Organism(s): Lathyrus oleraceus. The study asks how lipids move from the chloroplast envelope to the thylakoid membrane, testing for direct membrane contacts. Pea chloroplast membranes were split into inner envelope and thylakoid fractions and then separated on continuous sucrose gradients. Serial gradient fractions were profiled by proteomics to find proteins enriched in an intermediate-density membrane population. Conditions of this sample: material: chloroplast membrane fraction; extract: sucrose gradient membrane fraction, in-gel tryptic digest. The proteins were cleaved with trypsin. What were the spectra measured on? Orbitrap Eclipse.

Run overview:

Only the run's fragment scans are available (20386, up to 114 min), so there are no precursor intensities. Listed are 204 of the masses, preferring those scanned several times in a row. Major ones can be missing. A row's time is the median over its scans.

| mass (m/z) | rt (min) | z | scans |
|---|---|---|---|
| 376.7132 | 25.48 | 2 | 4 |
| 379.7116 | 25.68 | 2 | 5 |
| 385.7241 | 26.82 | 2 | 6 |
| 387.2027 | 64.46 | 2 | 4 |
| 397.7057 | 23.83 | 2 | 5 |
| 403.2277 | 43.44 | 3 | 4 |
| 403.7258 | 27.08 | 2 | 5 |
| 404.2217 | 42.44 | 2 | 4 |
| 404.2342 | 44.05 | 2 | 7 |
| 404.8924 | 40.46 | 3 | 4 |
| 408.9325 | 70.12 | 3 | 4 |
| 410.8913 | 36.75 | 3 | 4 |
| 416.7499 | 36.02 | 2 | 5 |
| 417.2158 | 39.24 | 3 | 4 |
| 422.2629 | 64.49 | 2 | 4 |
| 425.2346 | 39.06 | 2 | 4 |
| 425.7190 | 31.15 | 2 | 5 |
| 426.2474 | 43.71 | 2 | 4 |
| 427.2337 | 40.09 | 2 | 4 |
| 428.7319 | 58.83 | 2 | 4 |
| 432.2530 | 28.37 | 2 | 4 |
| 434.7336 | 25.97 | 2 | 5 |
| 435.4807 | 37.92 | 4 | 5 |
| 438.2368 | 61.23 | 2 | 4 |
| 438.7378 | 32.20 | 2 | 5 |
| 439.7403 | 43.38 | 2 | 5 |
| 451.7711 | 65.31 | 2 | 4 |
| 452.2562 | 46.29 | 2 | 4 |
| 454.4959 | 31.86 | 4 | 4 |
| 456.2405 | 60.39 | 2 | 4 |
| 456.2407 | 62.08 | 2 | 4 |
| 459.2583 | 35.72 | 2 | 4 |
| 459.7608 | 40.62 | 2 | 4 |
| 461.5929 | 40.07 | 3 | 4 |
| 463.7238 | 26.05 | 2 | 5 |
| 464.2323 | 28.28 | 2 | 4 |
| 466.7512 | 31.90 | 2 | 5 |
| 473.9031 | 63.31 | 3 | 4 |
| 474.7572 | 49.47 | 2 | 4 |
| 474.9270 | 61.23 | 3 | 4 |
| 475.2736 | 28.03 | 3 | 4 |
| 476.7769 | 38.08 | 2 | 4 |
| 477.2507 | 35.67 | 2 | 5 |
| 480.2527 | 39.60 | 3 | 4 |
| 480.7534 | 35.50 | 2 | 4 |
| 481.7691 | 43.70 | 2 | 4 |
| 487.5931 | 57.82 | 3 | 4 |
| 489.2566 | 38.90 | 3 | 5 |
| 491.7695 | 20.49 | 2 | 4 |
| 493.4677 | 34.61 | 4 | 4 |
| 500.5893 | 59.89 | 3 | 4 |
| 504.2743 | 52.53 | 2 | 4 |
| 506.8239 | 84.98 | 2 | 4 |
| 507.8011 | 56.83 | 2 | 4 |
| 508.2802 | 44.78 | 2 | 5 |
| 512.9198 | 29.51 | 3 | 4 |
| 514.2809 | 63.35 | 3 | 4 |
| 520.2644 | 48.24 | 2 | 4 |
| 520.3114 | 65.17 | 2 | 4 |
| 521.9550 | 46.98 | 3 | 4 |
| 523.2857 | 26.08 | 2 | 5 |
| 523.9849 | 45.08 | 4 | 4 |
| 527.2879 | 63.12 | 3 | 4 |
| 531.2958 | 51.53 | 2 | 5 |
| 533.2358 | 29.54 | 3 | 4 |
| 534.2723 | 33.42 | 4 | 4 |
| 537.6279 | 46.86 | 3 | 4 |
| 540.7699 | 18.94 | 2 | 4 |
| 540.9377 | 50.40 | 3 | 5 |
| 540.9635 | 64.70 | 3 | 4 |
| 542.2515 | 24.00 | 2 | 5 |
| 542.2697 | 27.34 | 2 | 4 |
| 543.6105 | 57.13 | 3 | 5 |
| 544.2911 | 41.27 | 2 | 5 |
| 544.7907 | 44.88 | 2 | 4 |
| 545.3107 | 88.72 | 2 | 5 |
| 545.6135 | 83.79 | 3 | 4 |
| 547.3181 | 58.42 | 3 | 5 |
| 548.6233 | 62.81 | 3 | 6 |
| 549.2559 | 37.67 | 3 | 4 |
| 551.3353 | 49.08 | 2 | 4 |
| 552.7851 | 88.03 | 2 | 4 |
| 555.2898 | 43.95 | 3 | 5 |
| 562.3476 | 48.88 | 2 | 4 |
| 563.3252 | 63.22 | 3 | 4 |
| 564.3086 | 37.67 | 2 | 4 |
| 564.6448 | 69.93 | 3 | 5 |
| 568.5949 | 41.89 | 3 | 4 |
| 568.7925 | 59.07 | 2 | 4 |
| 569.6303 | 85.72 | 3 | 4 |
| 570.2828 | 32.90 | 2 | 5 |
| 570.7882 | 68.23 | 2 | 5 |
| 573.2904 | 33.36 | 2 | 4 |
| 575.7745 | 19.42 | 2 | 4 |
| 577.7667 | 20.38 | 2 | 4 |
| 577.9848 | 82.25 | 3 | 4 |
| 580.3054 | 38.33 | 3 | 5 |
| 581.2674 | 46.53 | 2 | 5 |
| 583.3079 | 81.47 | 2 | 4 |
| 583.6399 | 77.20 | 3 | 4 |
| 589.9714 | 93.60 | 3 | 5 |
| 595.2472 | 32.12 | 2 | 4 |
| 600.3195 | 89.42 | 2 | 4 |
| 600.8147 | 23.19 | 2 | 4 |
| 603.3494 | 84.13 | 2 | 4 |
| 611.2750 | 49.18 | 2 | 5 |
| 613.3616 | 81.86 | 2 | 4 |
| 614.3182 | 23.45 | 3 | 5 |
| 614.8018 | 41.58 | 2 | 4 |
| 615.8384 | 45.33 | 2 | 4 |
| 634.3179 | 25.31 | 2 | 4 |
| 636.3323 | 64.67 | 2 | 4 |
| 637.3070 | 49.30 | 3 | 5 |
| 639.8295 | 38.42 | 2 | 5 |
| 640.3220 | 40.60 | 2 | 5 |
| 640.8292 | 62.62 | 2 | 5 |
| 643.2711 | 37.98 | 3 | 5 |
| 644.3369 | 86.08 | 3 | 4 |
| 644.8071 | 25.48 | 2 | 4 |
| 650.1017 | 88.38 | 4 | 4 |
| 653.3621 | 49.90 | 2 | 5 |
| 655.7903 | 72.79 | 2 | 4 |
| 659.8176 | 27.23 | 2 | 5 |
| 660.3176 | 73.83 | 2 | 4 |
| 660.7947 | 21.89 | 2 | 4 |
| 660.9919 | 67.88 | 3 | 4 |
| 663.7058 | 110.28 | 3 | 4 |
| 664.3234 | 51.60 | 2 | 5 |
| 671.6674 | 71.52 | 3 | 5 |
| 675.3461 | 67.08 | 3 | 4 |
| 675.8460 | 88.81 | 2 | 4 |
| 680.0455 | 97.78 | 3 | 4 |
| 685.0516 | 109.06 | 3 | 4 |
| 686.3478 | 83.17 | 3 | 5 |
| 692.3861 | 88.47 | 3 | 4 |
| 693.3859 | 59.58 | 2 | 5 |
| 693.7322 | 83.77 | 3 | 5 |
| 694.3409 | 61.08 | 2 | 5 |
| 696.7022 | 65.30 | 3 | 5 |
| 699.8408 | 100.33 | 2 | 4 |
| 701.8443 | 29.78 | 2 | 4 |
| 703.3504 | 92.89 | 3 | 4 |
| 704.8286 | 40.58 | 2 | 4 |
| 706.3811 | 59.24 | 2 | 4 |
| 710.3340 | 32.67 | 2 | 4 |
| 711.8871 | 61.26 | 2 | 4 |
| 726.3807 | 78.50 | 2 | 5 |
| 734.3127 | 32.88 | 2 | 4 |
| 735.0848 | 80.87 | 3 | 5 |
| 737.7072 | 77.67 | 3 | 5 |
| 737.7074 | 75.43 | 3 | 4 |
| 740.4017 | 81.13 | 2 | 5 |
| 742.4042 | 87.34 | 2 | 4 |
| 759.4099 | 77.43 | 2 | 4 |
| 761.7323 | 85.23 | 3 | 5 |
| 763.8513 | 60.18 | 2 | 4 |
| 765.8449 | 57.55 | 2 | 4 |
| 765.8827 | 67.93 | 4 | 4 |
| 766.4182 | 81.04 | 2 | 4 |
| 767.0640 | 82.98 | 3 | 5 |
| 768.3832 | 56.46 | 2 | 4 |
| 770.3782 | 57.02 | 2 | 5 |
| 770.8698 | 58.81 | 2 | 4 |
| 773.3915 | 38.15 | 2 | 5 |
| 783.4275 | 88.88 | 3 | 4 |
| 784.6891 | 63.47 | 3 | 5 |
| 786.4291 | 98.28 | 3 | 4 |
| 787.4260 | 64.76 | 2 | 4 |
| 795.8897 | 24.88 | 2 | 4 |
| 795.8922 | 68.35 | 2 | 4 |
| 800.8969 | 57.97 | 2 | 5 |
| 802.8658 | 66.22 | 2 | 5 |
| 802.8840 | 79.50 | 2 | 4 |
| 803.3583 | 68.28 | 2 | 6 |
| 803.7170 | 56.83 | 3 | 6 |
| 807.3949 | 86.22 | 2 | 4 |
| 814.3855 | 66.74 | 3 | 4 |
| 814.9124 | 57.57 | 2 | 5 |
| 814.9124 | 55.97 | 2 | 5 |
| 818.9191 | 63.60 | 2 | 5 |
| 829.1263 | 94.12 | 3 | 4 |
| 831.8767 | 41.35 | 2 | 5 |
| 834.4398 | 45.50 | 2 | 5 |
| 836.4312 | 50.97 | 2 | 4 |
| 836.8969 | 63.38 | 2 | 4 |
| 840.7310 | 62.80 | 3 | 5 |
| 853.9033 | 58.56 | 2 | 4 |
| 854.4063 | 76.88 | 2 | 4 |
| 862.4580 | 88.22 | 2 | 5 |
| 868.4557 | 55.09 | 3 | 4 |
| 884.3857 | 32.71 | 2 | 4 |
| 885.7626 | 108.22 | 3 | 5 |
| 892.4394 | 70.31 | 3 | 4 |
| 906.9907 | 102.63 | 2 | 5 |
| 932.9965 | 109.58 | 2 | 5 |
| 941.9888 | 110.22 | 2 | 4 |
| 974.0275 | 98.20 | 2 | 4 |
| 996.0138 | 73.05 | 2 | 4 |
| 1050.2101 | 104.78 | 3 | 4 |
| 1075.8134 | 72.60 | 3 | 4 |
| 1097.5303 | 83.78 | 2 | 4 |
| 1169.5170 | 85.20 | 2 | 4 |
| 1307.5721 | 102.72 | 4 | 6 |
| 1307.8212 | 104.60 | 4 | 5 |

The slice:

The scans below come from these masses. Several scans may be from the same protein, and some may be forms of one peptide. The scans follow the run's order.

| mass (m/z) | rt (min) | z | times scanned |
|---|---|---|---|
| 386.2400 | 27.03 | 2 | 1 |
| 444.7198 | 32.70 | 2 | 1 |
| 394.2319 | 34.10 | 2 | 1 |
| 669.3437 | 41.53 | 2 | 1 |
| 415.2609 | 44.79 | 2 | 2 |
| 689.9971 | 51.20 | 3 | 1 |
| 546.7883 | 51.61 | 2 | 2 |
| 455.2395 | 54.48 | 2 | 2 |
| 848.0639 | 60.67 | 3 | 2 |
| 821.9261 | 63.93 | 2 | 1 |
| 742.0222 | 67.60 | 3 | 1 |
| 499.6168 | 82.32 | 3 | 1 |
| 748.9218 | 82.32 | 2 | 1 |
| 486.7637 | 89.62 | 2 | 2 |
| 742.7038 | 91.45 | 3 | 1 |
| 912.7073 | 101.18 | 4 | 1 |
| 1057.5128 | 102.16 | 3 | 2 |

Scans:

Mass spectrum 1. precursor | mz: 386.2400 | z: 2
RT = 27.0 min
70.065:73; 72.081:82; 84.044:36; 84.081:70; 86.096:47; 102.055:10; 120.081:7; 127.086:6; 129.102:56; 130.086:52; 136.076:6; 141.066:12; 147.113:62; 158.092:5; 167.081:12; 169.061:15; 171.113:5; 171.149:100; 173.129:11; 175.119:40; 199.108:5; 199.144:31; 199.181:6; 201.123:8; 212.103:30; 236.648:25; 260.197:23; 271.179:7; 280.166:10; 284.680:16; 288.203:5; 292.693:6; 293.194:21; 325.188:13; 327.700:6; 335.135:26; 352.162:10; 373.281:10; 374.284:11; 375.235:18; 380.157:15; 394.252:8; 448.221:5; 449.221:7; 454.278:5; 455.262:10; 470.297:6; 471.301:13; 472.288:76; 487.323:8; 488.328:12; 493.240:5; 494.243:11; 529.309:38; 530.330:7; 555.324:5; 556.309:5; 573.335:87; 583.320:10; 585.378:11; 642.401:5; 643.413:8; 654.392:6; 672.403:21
Interpretation: VVTPSLR
Conf.: confident, 99%
Also possible: none close
Peak identities: 70.07 [imm P] | 72.08 [imm V] | 86.10 [imm L/I] | 158.09 [y1-NH3] | 171.11 [int TP-CO] | 171.15 [a2] | 173.13 [int VT-CO] | 175.12 [y1] | 199.11 [int TP] | 199.14 [b2] | 201.12 [int VT] | 236.65 [y4²⁺] | 271.18 [y2-NH3] | 288.20 [y2] | 327.70 [y6-H2O²⁺] | 375.24 [y3] | 454.28 [y4-H2O] | 455.26 [y4-NH3] | 472.29 [y4] | 555.32 [y5-H2O] | 556.31 [y5-NH3] | 573.34 [y5] | 654.39 [y6-H2O] | 672.40 [y6]

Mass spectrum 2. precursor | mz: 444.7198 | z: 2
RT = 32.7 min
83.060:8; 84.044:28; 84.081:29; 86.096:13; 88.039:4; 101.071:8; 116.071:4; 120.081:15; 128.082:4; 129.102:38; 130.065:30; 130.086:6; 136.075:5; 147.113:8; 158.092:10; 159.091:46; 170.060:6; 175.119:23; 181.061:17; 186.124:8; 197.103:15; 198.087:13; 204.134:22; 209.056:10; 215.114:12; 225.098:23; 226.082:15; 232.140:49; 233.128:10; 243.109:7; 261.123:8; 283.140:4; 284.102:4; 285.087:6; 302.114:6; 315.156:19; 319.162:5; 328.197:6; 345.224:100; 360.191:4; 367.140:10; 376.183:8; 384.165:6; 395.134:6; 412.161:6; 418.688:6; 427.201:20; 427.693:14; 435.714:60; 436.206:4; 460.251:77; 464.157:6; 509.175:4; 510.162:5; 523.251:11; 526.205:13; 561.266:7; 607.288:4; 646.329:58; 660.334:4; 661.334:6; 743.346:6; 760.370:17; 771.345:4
Interpretation: QNWDLGR
Conf.: confident, 99%
Also possible: none close
Peak identities: 84.04 [imm Q-NH3] | 86.10 [imm L/I] | 88.04 [imm D] | 101.07 [a1] | 158.09 [y1-NH3] | 159.09 [imm W] | 175.12 [y1] | 215.11 [a2] | 225.10 [b2-H2O] | 226.08 [b2-NH3] | 232.14 [y2] | 243.11 [b2] | 302.11 [int WD] | 315.16 [y5-NH3²⁺] | 328.20 [y3-NH3] | 345.22 [y3] | 412.16 [b3-NH3] | 435.71 [precursor-H2O²⁺] | 436.21 [precursor-NH3²⁺] | 460.25 [y4] | 526.21 [b4-H2O] | 646.33 [y5] | 743.35 [y6-NH3] | 760.37 [y6]
Likely also present: DGKPYVM[Oxidation]FGDGK [z=3] - 147.11 [y1] | 204.13 [y2] | 319.16 [y3] | 376.18 [y4] | 523.25 [y5] | 561.27 [b5] | 660.33 [b6]

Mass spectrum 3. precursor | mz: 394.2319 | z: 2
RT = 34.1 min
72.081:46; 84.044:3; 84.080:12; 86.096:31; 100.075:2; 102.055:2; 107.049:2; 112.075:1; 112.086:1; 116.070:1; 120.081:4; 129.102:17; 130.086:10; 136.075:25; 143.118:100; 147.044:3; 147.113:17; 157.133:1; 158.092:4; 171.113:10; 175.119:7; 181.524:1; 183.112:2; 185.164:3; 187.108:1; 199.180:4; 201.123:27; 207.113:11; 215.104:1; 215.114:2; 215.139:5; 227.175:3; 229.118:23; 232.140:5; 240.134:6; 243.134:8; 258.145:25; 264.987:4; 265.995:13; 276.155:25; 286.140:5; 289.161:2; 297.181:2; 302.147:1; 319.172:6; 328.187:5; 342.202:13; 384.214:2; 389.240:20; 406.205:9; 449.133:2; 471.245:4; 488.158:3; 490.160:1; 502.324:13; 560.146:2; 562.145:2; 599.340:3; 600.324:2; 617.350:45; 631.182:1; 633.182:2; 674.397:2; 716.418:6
Interpretation: AVDLLEK
Conf.: probable, 95%
Also possible: none close
Peak identities: 72.08 [imm V] | 84.04 [imm E-H2O] | 84.08 [imm K-NH3] | 86.10 [imm L/I] | 102.06 [imm E] | 129.10 [y1-H2O] | 130.09 [y1-NH3] | 143.12 [a2] | 147.11 [y1] | 171.11 [b2] | 187.11 [int VD-CO] | 199.18 [int LL-CO] | 201.12 [int DL-CO] | 215.10 [int VD] | 215.14 [int LE-CO] | 227.18 [int LL] | 229.12 [int DL] | 243.13 [int LE] | 258.15 [a3] | 276.16 [y2] | 286.14 [b3] | 328.19 [int VDL] | 342.20 [int DLL] | 389.24 [y3] | 471.25 [int DLLE] | 502.32 [y4] | 599.34 [y5-H2O] | 600.32 [y5-NH3] | 617.35 [y5] | 716.42 [y6]

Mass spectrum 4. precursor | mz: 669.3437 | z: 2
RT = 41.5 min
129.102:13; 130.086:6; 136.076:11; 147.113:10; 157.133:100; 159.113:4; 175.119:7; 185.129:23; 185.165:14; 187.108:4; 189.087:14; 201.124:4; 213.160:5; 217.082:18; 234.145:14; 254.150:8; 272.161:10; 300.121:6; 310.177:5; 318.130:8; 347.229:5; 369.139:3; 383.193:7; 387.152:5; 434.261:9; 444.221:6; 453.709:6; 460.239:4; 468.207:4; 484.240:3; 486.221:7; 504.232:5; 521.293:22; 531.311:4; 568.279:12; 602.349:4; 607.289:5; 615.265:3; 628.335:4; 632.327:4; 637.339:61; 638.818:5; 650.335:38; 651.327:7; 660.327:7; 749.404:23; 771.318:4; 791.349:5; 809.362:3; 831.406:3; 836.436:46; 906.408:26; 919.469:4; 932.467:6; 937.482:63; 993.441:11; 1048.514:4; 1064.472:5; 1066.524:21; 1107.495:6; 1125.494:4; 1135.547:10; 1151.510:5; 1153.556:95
Interpretation: AISETSVESSISK
Conf.: confident, 99%
Also possible: none close
Peak identities: 129.10 [y1-H2O] | 130.09 [y1-NH3] | 147.11 [y1] | 157.13 [a2] | 159.11 [int SV-CO] | 185.13 [b2] | 187.11 [int SV] | 189.09 [int TS] | 201.12 [int IS] | 217.08 [int SE] | 234.15 [y2] | 254.15 [b3-H2O] | 272.16 [b3] | 300.12 [int SET-H2O] | 318.13 [int SET] | 347.23 [y3] | 383.19 [b4-H2O] | 434.26 [y4] | 460.24 [y9-H2O²⁺] | 484.24 [b5-H2O] | 521.29 [y5] | 568.28 [y11-H2O²⁺] | 632.33 [y6-H2O] | 650.34 [y6] | 749.40 [y7] | 836.44 [y8] | 919.47 [y9-H2O] | 937.48 [y9] | 1048.51 [y10-H2O] | 1066.52 [y10] | 1135.55 [y11-H2O] | 1153.56 [y11]

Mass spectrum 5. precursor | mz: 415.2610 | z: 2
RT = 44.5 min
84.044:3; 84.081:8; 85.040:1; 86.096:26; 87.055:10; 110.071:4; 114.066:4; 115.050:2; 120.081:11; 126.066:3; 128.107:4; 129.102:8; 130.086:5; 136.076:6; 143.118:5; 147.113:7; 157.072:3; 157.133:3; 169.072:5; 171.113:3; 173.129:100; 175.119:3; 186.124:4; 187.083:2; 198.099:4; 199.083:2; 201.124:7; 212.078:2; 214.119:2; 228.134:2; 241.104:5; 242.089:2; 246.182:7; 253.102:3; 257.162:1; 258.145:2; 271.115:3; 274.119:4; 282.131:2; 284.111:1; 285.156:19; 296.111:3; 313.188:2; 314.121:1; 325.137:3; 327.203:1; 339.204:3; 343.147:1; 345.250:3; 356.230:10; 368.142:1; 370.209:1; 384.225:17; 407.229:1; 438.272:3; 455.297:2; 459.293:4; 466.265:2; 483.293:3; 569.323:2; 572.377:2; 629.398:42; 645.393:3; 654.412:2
Interpretation: SLGLNVVK
Conf.: confident, 99%
Also possible: none close
Peak identities: 84.08 [imm K-NH3] | 86.10 [imm L/I] | 87.06 [imm N] | 129.10 [y1-H2O] | 130.09 [y1-NH3] | 143.12 [int LG-CO] | 147.11 [y1] | 171.11 [int LG] | 173.13 [a2] | 186.12 [int NV-CO] | 201.12 [b2] | 214.12 [int NV] | 228.13 [int LN] | 246.18 [y2] | 258.15 [b3] | 285.16 [int GLN] | 313.19 [int NVV] | 327.20 [int LNV] | 345.25 [y3] | 384.23 [int GLNV] | 459.29 [y4] | 572.38 [y5] | 629.40 [y6]

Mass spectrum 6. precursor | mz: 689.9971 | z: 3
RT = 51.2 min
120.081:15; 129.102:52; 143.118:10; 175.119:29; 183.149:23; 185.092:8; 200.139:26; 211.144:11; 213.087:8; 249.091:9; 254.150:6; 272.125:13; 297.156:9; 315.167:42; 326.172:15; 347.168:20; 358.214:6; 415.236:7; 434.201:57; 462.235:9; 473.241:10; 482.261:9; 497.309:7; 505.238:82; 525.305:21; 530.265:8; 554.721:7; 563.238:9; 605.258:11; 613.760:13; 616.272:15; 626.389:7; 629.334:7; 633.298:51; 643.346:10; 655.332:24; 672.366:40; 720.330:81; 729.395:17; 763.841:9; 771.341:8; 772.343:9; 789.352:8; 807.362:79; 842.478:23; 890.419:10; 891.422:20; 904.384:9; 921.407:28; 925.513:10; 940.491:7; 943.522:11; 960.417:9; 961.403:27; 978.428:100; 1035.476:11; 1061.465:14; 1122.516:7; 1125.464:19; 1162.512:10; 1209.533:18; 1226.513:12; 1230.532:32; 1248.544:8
Interpretation: AKDPIFGLTM[Oxidation]GNSSQASGDR
Conf.: confident, 99%
Also possible: none close
Peak identities: 120.08 [imm F] | 175.12 [y1] | 183.15 [int PI-CO] | 185.09 [int DP-CO] | 200.14 [b2] | 211.14 [int PI] | 213.09 [int DP] | 249.09 [int TM[Oxidation]] | 254.15 [b5-H2O²⁺] | 297.16 [b3-H2O] | 315.17 [b3] | 326.17 [int DPI] | 347.17 [y3] | 358.21 [int PIF] | 415.24 [int PIFG] | 434.20 [y4] | 473.24 [int DPIF] | 497.31 [a5] | 505.24 [y5] | 525.31 [b5] | 554.72 [y11-NH3²⁺] | 563.24 [y11²⁺] | 613.76 [y12²⁺] | 616.27 [y6-NH3] | 633.30 [y6] | 720.33 [y7] | 729.40 [b7] | 763.84 [y15-NH3²⁺] | 772.34 [y15²⁺] | 789.35 [y8-H2O] | 807.36 [y8] | 842.48 [b8] | 904.38 [y9-NH3] | 921.41 [y9] | 925.51 [b9-H2O] | 943.52 [b9] | 960.42 [y10-H2O] | 961.40 [y10-NH3] | 978.43 [y10] | 1061.47 [y11-CH4SO] | 1125.46 [y11] | 1162.51 [y12-CH4SO] | 1226.51 [y12]

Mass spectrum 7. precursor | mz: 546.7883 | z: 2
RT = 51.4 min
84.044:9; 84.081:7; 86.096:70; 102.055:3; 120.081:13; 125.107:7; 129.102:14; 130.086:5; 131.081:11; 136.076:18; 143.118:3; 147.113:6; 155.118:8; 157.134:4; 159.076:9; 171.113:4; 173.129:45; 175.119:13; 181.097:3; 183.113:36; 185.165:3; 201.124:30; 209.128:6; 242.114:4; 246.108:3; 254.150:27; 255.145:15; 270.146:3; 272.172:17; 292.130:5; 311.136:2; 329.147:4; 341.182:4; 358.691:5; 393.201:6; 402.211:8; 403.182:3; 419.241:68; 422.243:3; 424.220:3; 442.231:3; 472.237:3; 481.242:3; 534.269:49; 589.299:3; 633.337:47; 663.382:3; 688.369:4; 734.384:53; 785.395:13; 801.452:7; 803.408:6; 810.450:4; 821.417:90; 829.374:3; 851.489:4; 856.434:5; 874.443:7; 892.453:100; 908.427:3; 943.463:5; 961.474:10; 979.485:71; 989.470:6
Interpretation: LSASTVDFPR
Conf.: confident, 99%
Also possible: none close
Peak identities: 86.10 [imm L/I] | 120.08 [imm F] | 131.08 [int SA-CO] | 159.08 [int SA] | 173.13 [a2] | 175.12 [y1] | 183.11 [b2-H2O] | 201.12 [b2] | 246.11 [int SAS] | 254.15 [b3-H2O] | 255.15 [y2-NH3] | 272.17 [y2] | 341.18 [b4-H2O] | 358.69 [y6-H2O²⁺] | 402.21 [y3-NH3] | 403.18 [int STVD] | 419.24 [y3] | 442.23 [b5-H2O] | 481.24 [y9-H2O²⁺] | 534.27 [y4] | 633.34 [y5] | 734.38 [y6] | 874.44 [y8-H2O] | 892.45 [y8] | 961.47 [y9-H2O] | 979.49 [y9]

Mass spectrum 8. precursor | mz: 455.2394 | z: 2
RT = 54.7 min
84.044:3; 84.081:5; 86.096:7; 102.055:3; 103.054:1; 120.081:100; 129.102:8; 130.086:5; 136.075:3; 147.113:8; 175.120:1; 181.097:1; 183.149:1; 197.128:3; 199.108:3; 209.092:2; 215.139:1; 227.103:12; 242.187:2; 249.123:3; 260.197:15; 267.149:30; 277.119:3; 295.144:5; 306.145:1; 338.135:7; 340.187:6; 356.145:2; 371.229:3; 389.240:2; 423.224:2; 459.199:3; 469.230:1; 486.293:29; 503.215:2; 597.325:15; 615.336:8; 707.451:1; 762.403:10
Interpretation: FFEPEIK
Conf.: confident, 99%
Also possible: none close
Peak identities: 84.04 [imm E-H2O] | 84.08 [imm K-NH3] | 86.10 [imm L/I] | 102.06 [imm E] | 120.08 [imm F] | 129.10 [y1-H2O] | 130.09 [y1-NH3] | 147.11 [y1] | 199.11 [int EP-CO] | 209.09 [int EP-H2O] | 227.10 [int EP] | 242.19 [y2-H2O] | 249.12 [int FE-CO] | 260.20 [y2] | 267.15 [a2] | 277.12 [int FE] | 295.14 [b2] | 338.14 [int EPE-H2O] | 340.19 [int PEI] | 356.15 [int EPE] | 371.23 [y3-H2O] | 389.24 [y3] | 469.23 [int EPEI] | 486.29 [y4] | 503.22 [int FEPE] | 597.33 [y5-H2O] | 615.34 [y5] | 762.40 [y6]

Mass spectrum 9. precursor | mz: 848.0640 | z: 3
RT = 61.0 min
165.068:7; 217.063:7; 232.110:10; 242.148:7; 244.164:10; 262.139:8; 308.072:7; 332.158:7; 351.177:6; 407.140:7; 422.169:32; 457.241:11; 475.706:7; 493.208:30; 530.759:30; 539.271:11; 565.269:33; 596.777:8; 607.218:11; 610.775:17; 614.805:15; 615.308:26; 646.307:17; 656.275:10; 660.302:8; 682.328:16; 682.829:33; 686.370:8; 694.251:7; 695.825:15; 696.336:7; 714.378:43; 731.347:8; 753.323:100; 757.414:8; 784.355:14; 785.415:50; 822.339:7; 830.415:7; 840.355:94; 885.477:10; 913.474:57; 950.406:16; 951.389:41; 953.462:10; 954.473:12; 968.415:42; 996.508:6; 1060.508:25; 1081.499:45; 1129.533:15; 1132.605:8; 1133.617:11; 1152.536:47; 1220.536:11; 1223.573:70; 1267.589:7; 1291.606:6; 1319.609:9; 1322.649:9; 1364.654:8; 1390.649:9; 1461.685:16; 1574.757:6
Interpretation: ISREEVAQM[Oxidation]C[Carbamidomethyl]VAALQSPYAC[Carbamidomethyl]DK
Conf.: confident, 99%
Also possible: none close
Peak identities: 242.15 [int LQ] | 262.14 [y2] | 308.07 [int M[Oxidation]C[Carbamidomethyl]] | 332.16 [int PYA] | 407.14 [int M[Oxidation]C[Carbamidomethyl]V] | 422.17 [y3] | 457.24 [b8²⁺] | 475.71 [y8-H2O²⁺] | 493.21 [y4] | 530.76 [b9²⁺] | 607.22 [int PYAC[Carbamidomethyl]D] | 610.78 [b10²⁺] | 615.31 [b5] | 656.28 [y5] | 660.30 [b11²⁺] | 695.83 [b12²⁺] | 714.38 [b6] | 731.35 [b13²⁺] | 753.32 [y6] | 785.42 [b7] | 822.34 [y7-H2O] | 840.36 [y7] | 885.48 [a8] | 913.47 [b8] | 950.41 [y8-H2O] | 951.39 [y8-NH3] | 968.42 [y8] | 996.51 [b9-CH4SO] | 1060.51 [b9] | 1081.50 [y9] | 1152.54 [y10] | 1220.54 [b10] | 1223.57 [y11] | 1291.61 [a11] | 1319.61 [b11] | 1322.65 [y12] | 1390.65 [b12] | 1461.69 [b13] | 1574.76 [b14]

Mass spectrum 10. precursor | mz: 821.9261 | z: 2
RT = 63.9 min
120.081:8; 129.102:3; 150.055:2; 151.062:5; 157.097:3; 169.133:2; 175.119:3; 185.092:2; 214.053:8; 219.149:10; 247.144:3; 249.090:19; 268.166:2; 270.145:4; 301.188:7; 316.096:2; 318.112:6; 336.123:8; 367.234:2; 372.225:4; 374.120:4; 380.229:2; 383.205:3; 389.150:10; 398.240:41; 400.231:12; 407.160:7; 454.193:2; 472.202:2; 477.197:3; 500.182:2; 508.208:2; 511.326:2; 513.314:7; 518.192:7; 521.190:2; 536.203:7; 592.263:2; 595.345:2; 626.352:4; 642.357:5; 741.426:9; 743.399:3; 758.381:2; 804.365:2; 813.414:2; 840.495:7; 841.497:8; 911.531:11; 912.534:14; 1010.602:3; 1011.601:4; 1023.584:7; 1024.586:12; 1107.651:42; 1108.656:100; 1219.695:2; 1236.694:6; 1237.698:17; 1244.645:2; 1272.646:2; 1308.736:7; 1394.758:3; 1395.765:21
Interpretation: TM[Oxidation]SAEPVAVVELPQR
Conf.: confident, 99%
Also possible: none close
Peak identities: 175.12 [y1] | 185.09 [b2-CH4SO] | 249.09 [b2] | 268.17 [int PVA] | 318.11 [b3-H2O] | 336.12 [b3] | 367.23 [int PVAV] | 383.21 [y3-NH3] | 389.15 [b4-H2O] | 400.23 [y3] | 407.16 [b4] | 472.20 [b5-CH4SO] | 508.21 [a5] | 513.31 [y4] | 518.19 [b5-H2O] | 536.20 [b5] | 595.35 [int PVAVVE] | 642.36 [y5] | 741.43 [y6] | 813.41 [precursor-NH3²⁺] | 840.50 [y7] | 911.53 [y8] | 1010.60 [y9] | 1107.65 [y10] | 1236.69 [y11] | 1394.76 [y13]

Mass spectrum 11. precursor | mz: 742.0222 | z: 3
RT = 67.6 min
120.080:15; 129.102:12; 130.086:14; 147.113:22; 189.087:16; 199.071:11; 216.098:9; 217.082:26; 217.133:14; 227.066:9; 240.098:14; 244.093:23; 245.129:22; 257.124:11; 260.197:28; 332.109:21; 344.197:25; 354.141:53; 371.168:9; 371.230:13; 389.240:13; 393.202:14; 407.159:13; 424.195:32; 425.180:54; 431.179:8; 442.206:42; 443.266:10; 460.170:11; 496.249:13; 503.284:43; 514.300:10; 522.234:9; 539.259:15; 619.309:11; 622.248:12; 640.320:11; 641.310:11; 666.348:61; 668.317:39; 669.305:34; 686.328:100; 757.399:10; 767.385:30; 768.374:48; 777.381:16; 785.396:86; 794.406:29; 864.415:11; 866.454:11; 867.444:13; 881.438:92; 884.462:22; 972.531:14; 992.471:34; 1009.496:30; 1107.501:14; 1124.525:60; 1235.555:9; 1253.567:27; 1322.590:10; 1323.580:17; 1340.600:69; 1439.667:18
Interpretation: QQNAPFVVSEDQSQYNELK
Conf.: confident, 99%
Also possible: none close
Peak identities: 120.08 [imm F] | 129.10 [y1-H2O] | 130.09 [y1-NH3] | 147.11 [y1] | 189.09 [int SE-CO] | 199.07 [int SE-H2O] | 216.10 [int QS] | 217.08 [int SE] | 217.13 [int PF-CO] | 240.10 [b2-NH3] | 244.09 [int DQ] | 245.13 [int PF] | 257.12 [b2] | 260.20 [y2] | 332.11 [int SED] | 344.20 [int PFV] | 354.14 [b3-NH3] | 371.17 [b3] | 371.23 [y3-H2O] | 389.24 [y3] | 407.16 [int YNE] | 424.20 [b4-H2O] | 425.18 [b4-NH3] | 431.18 [int VSED] | 442.21 [b4] | 443.27 [int PFVV] | 460.17 [int SEDQ] | 496.25 [y8-H2O²⁺] | 503.28 [y4] | 522.23 [b5-NH3] | 539.26 [b5] | 666.35 [y5] | 668.32 [b6-H2O] | 669.31 [b6-NH3] | 686.33 [b6] | 757.40 [a7] | 767.39 [b7-H2O] | 768.37 [b7-NH3] | 777.38 [y6-NH3] | 785.40 [b7] | 794.41 [y6] | 864.42 [y7-NH3] | 866.45 [b8-H2O] | 867.44 [b8-NH3] | 881.44 [y7] | 884.46 [b8] | 992.47 [y8-NH3] | 1009.50 [y8] | 1107.50 [y9-NH3] | 1124.53 [y9] | 1235.56 [y10-H2O] | 1253.57 [y10] | 1322.59 [y11-H2O] | 1323.58 [y11-NH3] | 1340.60 [y11] | 1439.67 [y12]

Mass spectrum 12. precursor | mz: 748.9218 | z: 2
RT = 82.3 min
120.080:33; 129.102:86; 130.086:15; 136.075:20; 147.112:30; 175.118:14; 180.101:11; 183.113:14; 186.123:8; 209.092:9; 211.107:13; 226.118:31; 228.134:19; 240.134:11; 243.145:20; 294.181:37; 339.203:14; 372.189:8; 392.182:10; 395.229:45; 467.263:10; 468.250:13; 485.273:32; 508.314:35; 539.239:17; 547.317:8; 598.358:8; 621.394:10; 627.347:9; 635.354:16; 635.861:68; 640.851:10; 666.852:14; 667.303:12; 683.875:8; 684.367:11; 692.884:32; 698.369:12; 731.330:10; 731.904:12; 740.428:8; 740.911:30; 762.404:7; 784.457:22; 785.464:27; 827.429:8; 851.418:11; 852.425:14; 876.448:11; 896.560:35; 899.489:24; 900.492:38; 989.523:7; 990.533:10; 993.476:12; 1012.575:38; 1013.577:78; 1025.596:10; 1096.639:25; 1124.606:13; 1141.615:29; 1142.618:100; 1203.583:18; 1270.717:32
Interpretation: LNKELDYILTFK
Conf.: confident, 99%
Also possible: none close
Peak identities: 120.08 [imm F] | 129.10 [y1-H2O] | 130.09 [y1-NH3] | 136.08 [imm Y] | 147.11 [y1] | 211.11 [b2-NH3] | 228.13 [b2] | 294.18 [y2] | 339.20 [b3-NH3] | 372.19 [int NKE] | 392.18 [int LDY] | 395.23 [y3] | 467.26 [b4-H2O] | 468.25 [b4-NH3] | 485.27 [b4] | 508.31 [y4] | 598.36 [b5] | 621.39 [y5] | 635.35 [y10²⁺] | 683.88 [y11-NH3²⁺] | 784.46 [y6] | 876.45 [b7] | 899.49 [y7] | 989.52 [b8] | 1012.58 [y8] | 1141.62 [y9]

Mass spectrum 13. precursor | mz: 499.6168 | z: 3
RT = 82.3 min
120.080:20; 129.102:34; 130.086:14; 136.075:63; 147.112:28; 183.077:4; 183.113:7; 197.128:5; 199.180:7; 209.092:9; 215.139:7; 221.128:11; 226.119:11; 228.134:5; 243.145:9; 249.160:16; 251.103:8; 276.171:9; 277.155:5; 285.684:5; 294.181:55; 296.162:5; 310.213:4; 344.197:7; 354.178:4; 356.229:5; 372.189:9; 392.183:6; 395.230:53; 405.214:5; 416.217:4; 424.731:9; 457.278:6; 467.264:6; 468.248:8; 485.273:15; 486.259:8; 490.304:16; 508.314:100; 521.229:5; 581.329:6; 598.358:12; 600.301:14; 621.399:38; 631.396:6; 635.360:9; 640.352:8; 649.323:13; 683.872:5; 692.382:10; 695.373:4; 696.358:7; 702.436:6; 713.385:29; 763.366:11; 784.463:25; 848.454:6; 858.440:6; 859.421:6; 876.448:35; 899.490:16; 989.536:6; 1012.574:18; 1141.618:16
The same neutral mass as scan 12, at another charge and at about the same time. The peaks in common include scan 12's y3, y4, y5, y6, y7, y8, y9 and y10²⁺.
Interpretation: LNKELDYILTFK
Conf.: confident, 99%
Also possible: none close
Peak identities: 120.08 [imm F] | 129.10 [y1-H2O] | 130.09 [y1-NH3] | 136.08 [imm Y] | 147.11 [y1] | 197.13 [int LT-H2O] | 215.14 [int LT] | 228.13 [b2] | 243.15 [int NK] | 276.17 [y2-H2O] | 277.16 [y2-NH3] | 294.18 [y2] | 354.18 [int NKE-H2O] | 356.23 [b3] | 372.19 [int NKE] | 392.18 [int LDY] | 395.23 [y3] | 457.28 [a4] | 467.26 [b4-H2O] | 468.25 [b4-NH3] | 485.27 [b4] | 486.26 [int KELD] | 490.30 [y4-H2O] | 508.31 [y4] | 521.23 [int ELDY] | 581.33 [b5-NH3] | 598.36 [b5] | 621.40 [y5] | 635.36 [y10²⁺] | 683.87 [y11-NH3²⁺] | 692.38 [y11²⁺] | 695.37 [b6-H2O] | 696.36 [b6-NH3] | 713.39 [b6] | 784.46 [y6] | 848.45 [a7] | 858.44 [b7-H2O] | 859.42 [b7-NH3] | 876.45 [b7] | 899.49 [y7] | 989.54 [b8] | 1012.57 [y8] | 1141.62 [y9]

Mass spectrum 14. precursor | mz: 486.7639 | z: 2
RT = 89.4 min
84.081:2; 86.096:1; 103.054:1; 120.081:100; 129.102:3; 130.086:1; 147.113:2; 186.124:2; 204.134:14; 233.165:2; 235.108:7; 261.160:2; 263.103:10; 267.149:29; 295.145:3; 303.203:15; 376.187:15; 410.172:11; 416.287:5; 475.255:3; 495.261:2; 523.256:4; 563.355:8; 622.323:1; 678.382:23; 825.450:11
Interpretation: FFDFLVGK
Conf.: confident, 99%
Also possible: none close
Peak identities: 84.08 [imm K-NH3] | 86.10 [imm L/I] | 120.08 [imm F] | 129.10 [y1-H2O] | 130.09 [y1-NH3] | 147.11 [y1] | 186.12 [y2-H2O] | 204.13 [y2] | 233.17 [int FL-CO] | 235.11 [int FD-CO] | 261.16 [int FL] | 263.10 [int FD] | 267.15 [a2] | 295.15 [b2] | 303.20 [y3] | 376.19 [int DFL] | 410.17 [b3] | 416.29 [y4] | 475.26 [int DFLV] | 523.26 [int FDFL] | 563.36 [y5] | 678.38 [y6] | 825.45 [y7]

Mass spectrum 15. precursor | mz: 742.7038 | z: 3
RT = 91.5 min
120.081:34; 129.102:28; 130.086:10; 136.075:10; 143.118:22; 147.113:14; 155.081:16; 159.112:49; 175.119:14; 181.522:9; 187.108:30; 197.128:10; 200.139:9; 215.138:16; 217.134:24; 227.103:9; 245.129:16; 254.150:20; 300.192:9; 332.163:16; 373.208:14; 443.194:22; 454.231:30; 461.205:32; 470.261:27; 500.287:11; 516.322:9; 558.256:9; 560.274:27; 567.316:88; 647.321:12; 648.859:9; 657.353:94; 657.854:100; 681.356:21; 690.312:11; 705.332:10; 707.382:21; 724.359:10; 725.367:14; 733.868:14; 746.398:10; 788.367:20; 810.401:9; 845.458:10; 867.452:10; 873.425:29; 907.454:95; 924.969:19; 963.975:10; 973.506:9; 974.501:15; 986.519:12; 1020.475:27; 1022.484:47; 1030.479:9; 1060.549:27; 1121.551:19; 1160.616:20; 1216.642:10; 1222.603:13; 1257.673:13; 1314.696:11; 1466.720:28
Interpretation: SVIPFSEPFTVDPENPPPEK
Conf.: confident, 99%
Also possible: none close
Peak identities: 120.08 [imm F] | 129.10 [y1-H2O] | 130.09 [y1-NH3] | 147.11 [y1] | 159.11 [a2] | 187.11 [b2] | 300.19 [b3] | 332.16 [int PFS] | 373.21 [y3] | 454.23 [y8²⁺] | 461.21 [int PFSE] | 470.26 [y4] | 558.26 [int PFSEP] | 560.27 [int PFTVD] | 567.32 [y5] | 681.36 [y6] | 733.87 [y13²⁺] | 810.40 [y7] | 907.45 [y8] | 963.98 [y17²⁺] | 1022.48 [y9] | 1121.55 [y10] | 1222.60 [y11] | 1466.72 [y13]

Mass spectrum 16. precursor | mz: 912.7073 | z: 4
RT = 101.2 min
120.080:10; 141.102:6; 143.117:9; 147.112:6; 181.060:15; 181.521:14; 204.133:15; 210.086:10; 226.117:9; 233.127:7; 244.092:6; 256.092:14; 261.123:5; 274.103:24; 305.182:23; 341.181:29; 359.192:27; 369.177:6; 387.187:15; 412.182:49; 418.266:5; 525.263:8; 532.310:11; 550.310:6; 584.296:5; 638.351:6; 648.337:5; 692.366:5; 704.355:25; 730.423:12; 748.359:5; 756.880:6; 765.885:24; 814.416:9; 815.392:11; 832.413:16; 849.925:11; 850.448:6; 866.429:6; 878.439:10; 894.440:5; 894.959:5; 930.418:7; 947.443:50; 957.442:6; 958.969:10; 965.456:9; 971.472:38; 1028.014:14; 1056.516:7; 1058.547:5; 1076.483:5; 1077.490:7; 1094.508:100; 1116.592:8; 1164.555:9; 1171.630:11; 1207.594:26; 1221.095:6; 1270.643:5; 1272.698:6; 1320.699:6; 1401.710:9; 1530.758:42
Interpretation: ESGIPYTIVRPC[Carbamidomethyl]ALTEEPAGADLIFDQGDNITGK
Conf.: confident, 99%
Also possible: none close
Peak identities: 120.08 [imm F] | 147.11 [y1] | 204.13 [y2] | 226.12 [int PAG] | 233.13 [int PY-CO] | 244.09 [int DQ] | 256.09 [b3-H2O] | 261.12 [int PY] | 274.10 [b3] | 305.18 [y3] | 359.19 [a4] | 369.18 [b4-H2O] | 387.19 [b4] | 412.18 [int PAGAD] | 418.27 [y4] | 525.26 [int PAGADL] | 532.31 [y5] | 704.36 [y7] | 730.42 [int PYTIVR] | 748.36 [b7] | 814.42 [y8-H2O] | 815.39 [y8-NH3] | 832.41 [y8] | 866.43 [y17²⁺] | 894.44 [b16²⁺] | 930.42 [y9-NH3] | 947.44 [y9] | 958.97 [b17²⁺] | 1076.48 [y10-H2O] | 1077.49 [y10-NH3] | 1094.51 [y10] | 1116.59 [b10] | 1164.56 [b22²⁺] | 1207.59 [y11] | 1221.10 [b23²⁺]

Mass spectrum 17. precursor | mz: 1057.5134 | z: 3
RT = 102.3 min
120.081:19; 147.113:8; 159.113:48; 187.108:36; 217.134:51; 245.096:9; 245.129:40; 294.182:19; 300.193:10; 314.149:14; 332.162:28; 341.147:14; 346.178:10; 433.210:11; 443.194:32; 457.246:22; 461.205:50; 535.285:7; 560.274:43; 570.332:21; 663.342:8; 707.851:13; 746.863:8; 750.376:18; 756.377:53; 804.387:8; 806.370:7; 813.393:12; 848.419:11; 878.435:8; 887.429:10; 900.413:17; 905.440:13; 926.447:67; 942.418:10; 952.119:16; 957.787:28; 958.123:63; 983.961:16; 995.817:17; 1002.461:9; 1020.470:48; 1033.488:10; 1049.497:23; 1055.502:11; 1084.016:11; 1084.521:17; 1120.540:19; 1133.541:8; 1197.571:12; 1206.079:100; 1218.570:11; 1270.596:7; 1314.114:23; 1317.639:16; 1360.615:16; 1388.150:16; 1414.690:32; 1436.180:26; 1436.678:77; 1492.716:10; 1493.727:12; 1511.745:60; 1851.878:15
Compared with scan 15, the neutral mass is about 944.43 Da heavier. Recurring here: scan 15's b2, b3 and y1. Moved by the same mass, divided by the ion's charge: scan 15's y3 to 1317.64 (y10 here), y4 to 1414.69 (y11 here), y5 to 1511.75 (y12 here), y8 to 1851.88 (y15 here), y8²⁺ to 926.45 (y15²⁺ here).
Interpretation: SVIPFSEPFTVDPENPPPEKDYDIYFK
Conf.: confident, 99%
Also possible: none close
Peak identities: 120.08 [imm F] | 147.11 [y1] | 159.11 [a2] | 187.11 [b2] | 217.13 [int PF-CO] | 245.13 [int PF] | 294.18 [y2] | 300.19 [b3] | 314.15 [int PFS-H2O] | 332.16 [int PFS] | 341.15 [int PEN] | 346.18 [int PFT] | 457.25 [y3] | 461.21 [int PFSE] | 560.27 [int PFTVD] | 570.33 [y4] | 707.85 [y11²⁺] | 756.38 [y12²⁺] | 804.39 [y13-H2O²⁺] | 813.39 [y13²⁺] | 848.42 [y6] | 926.45 [y15²⁺] | 957.79 [y24³⁺] | 958.12 [y24³⁺+i] | 983.96 [y16²⁺] | 1033.49 [y17²⁺] | 1084.02 [y18²⁺] | 1084.52 [y18²⁺+i] | 1197.57 [y20-NH3²⁺] | 1206.08 [y20²⁺] | 1270.60 [y21²⁺] | 1314.11 [y22²⁺] | 1317.64 [y10] | 1414.69 [y11] | 1436.18 [y24²⁺] | 1436.68 [y24²⁺+i] | 1492.72 [y25²⁺] | 1493.73 [y12-H2O] | 1511.75 [y12] | 1851.88 [y15]

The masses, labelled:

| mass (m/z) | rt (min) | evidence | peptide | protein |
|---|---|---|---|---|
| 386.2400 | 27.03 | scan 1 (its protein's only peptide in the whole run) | VVTPSLR | PRC-barrel-like protein (A0A9D4XYW6) (rests on one peptide) |
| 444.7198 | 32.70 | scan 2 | QNWDLGR | UOS1 (Q8S4X1) |
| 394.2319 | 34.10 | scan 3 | AVDLLEK | CCD1 |
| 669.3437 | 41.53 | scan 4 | AISETSVESSISK | Thiol-disulfide oxidoreductase DCC (A0A9D4WQ57) |
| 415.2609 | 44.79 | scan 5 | SLGLNVVK | ACT domain-containing protein ACR (A0A9D5A1T8) |
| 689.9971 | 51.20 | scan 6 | AKDPIFGLTM[Oxidation]GNSSQASGDR | AB hydrolase-1 domain-containing protein (A0A9D4XN65) |
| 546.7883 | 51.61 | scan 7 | LSASTVDFPR | CCD1 |
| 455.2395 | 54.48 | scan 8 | FFEPEIK | UOS1 (Q8S4X1) |
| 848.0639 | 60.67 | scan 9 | ISREEVAQM[Oxidation]C[Carbamidomethyl]VAALQSPYAC[Carbamidomethyl]DK | UOS1 (Q8S4X1) |
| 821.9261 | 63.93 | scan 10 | TM[Oxidation]SAEPVAVVELPQR | a variant or close relative of CCD1 |
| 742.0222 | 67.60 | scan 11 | QQNAPFVVSEDQSQYNELK | Transmembrane protein (A0A9D4WT45) |
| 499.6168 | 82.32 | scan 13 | LNKELDYILTFK | UOS1 (Q8S4X1) |
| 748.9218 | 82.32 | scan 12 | LNKELDYILTFK | UOS1 (Q8S4X1) |
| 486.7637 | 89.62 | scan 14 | FFDFLVGK | UOS1 (Q8S4X1) |
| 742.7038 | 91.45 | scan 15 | SVIPFSEPFTVDPENPPPEK | UOS1 (Q8S4X1) |
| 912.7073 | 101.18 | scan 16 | ESGIPYTIVRPC[Carbamidomethyl]ALTEEPAGADLIFDQGDNITGK | UOS1 (Q8S4X1) |
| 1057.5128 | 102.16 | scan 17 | SVIPFSEPFTVDPENPPPEKDYDIYFK | UOS1 (Q8S4X1) |

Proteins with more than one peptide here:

- Scans 2, 8, 9, 12, 13, 14, 15, 16 and 17: 8 peptides of UOS1 (Q8S4X1). These scans cover residues 100-106, 123-130, 242-248, 494-505, 514-569 and 575-601 of its 620 residues.
- Scans 3, 7 and 10: 3 peptides of Carotenoid 9,10(9',10')-cleavage dioxygenase 1 (CCD1, Q8LP17) or of its close relatives.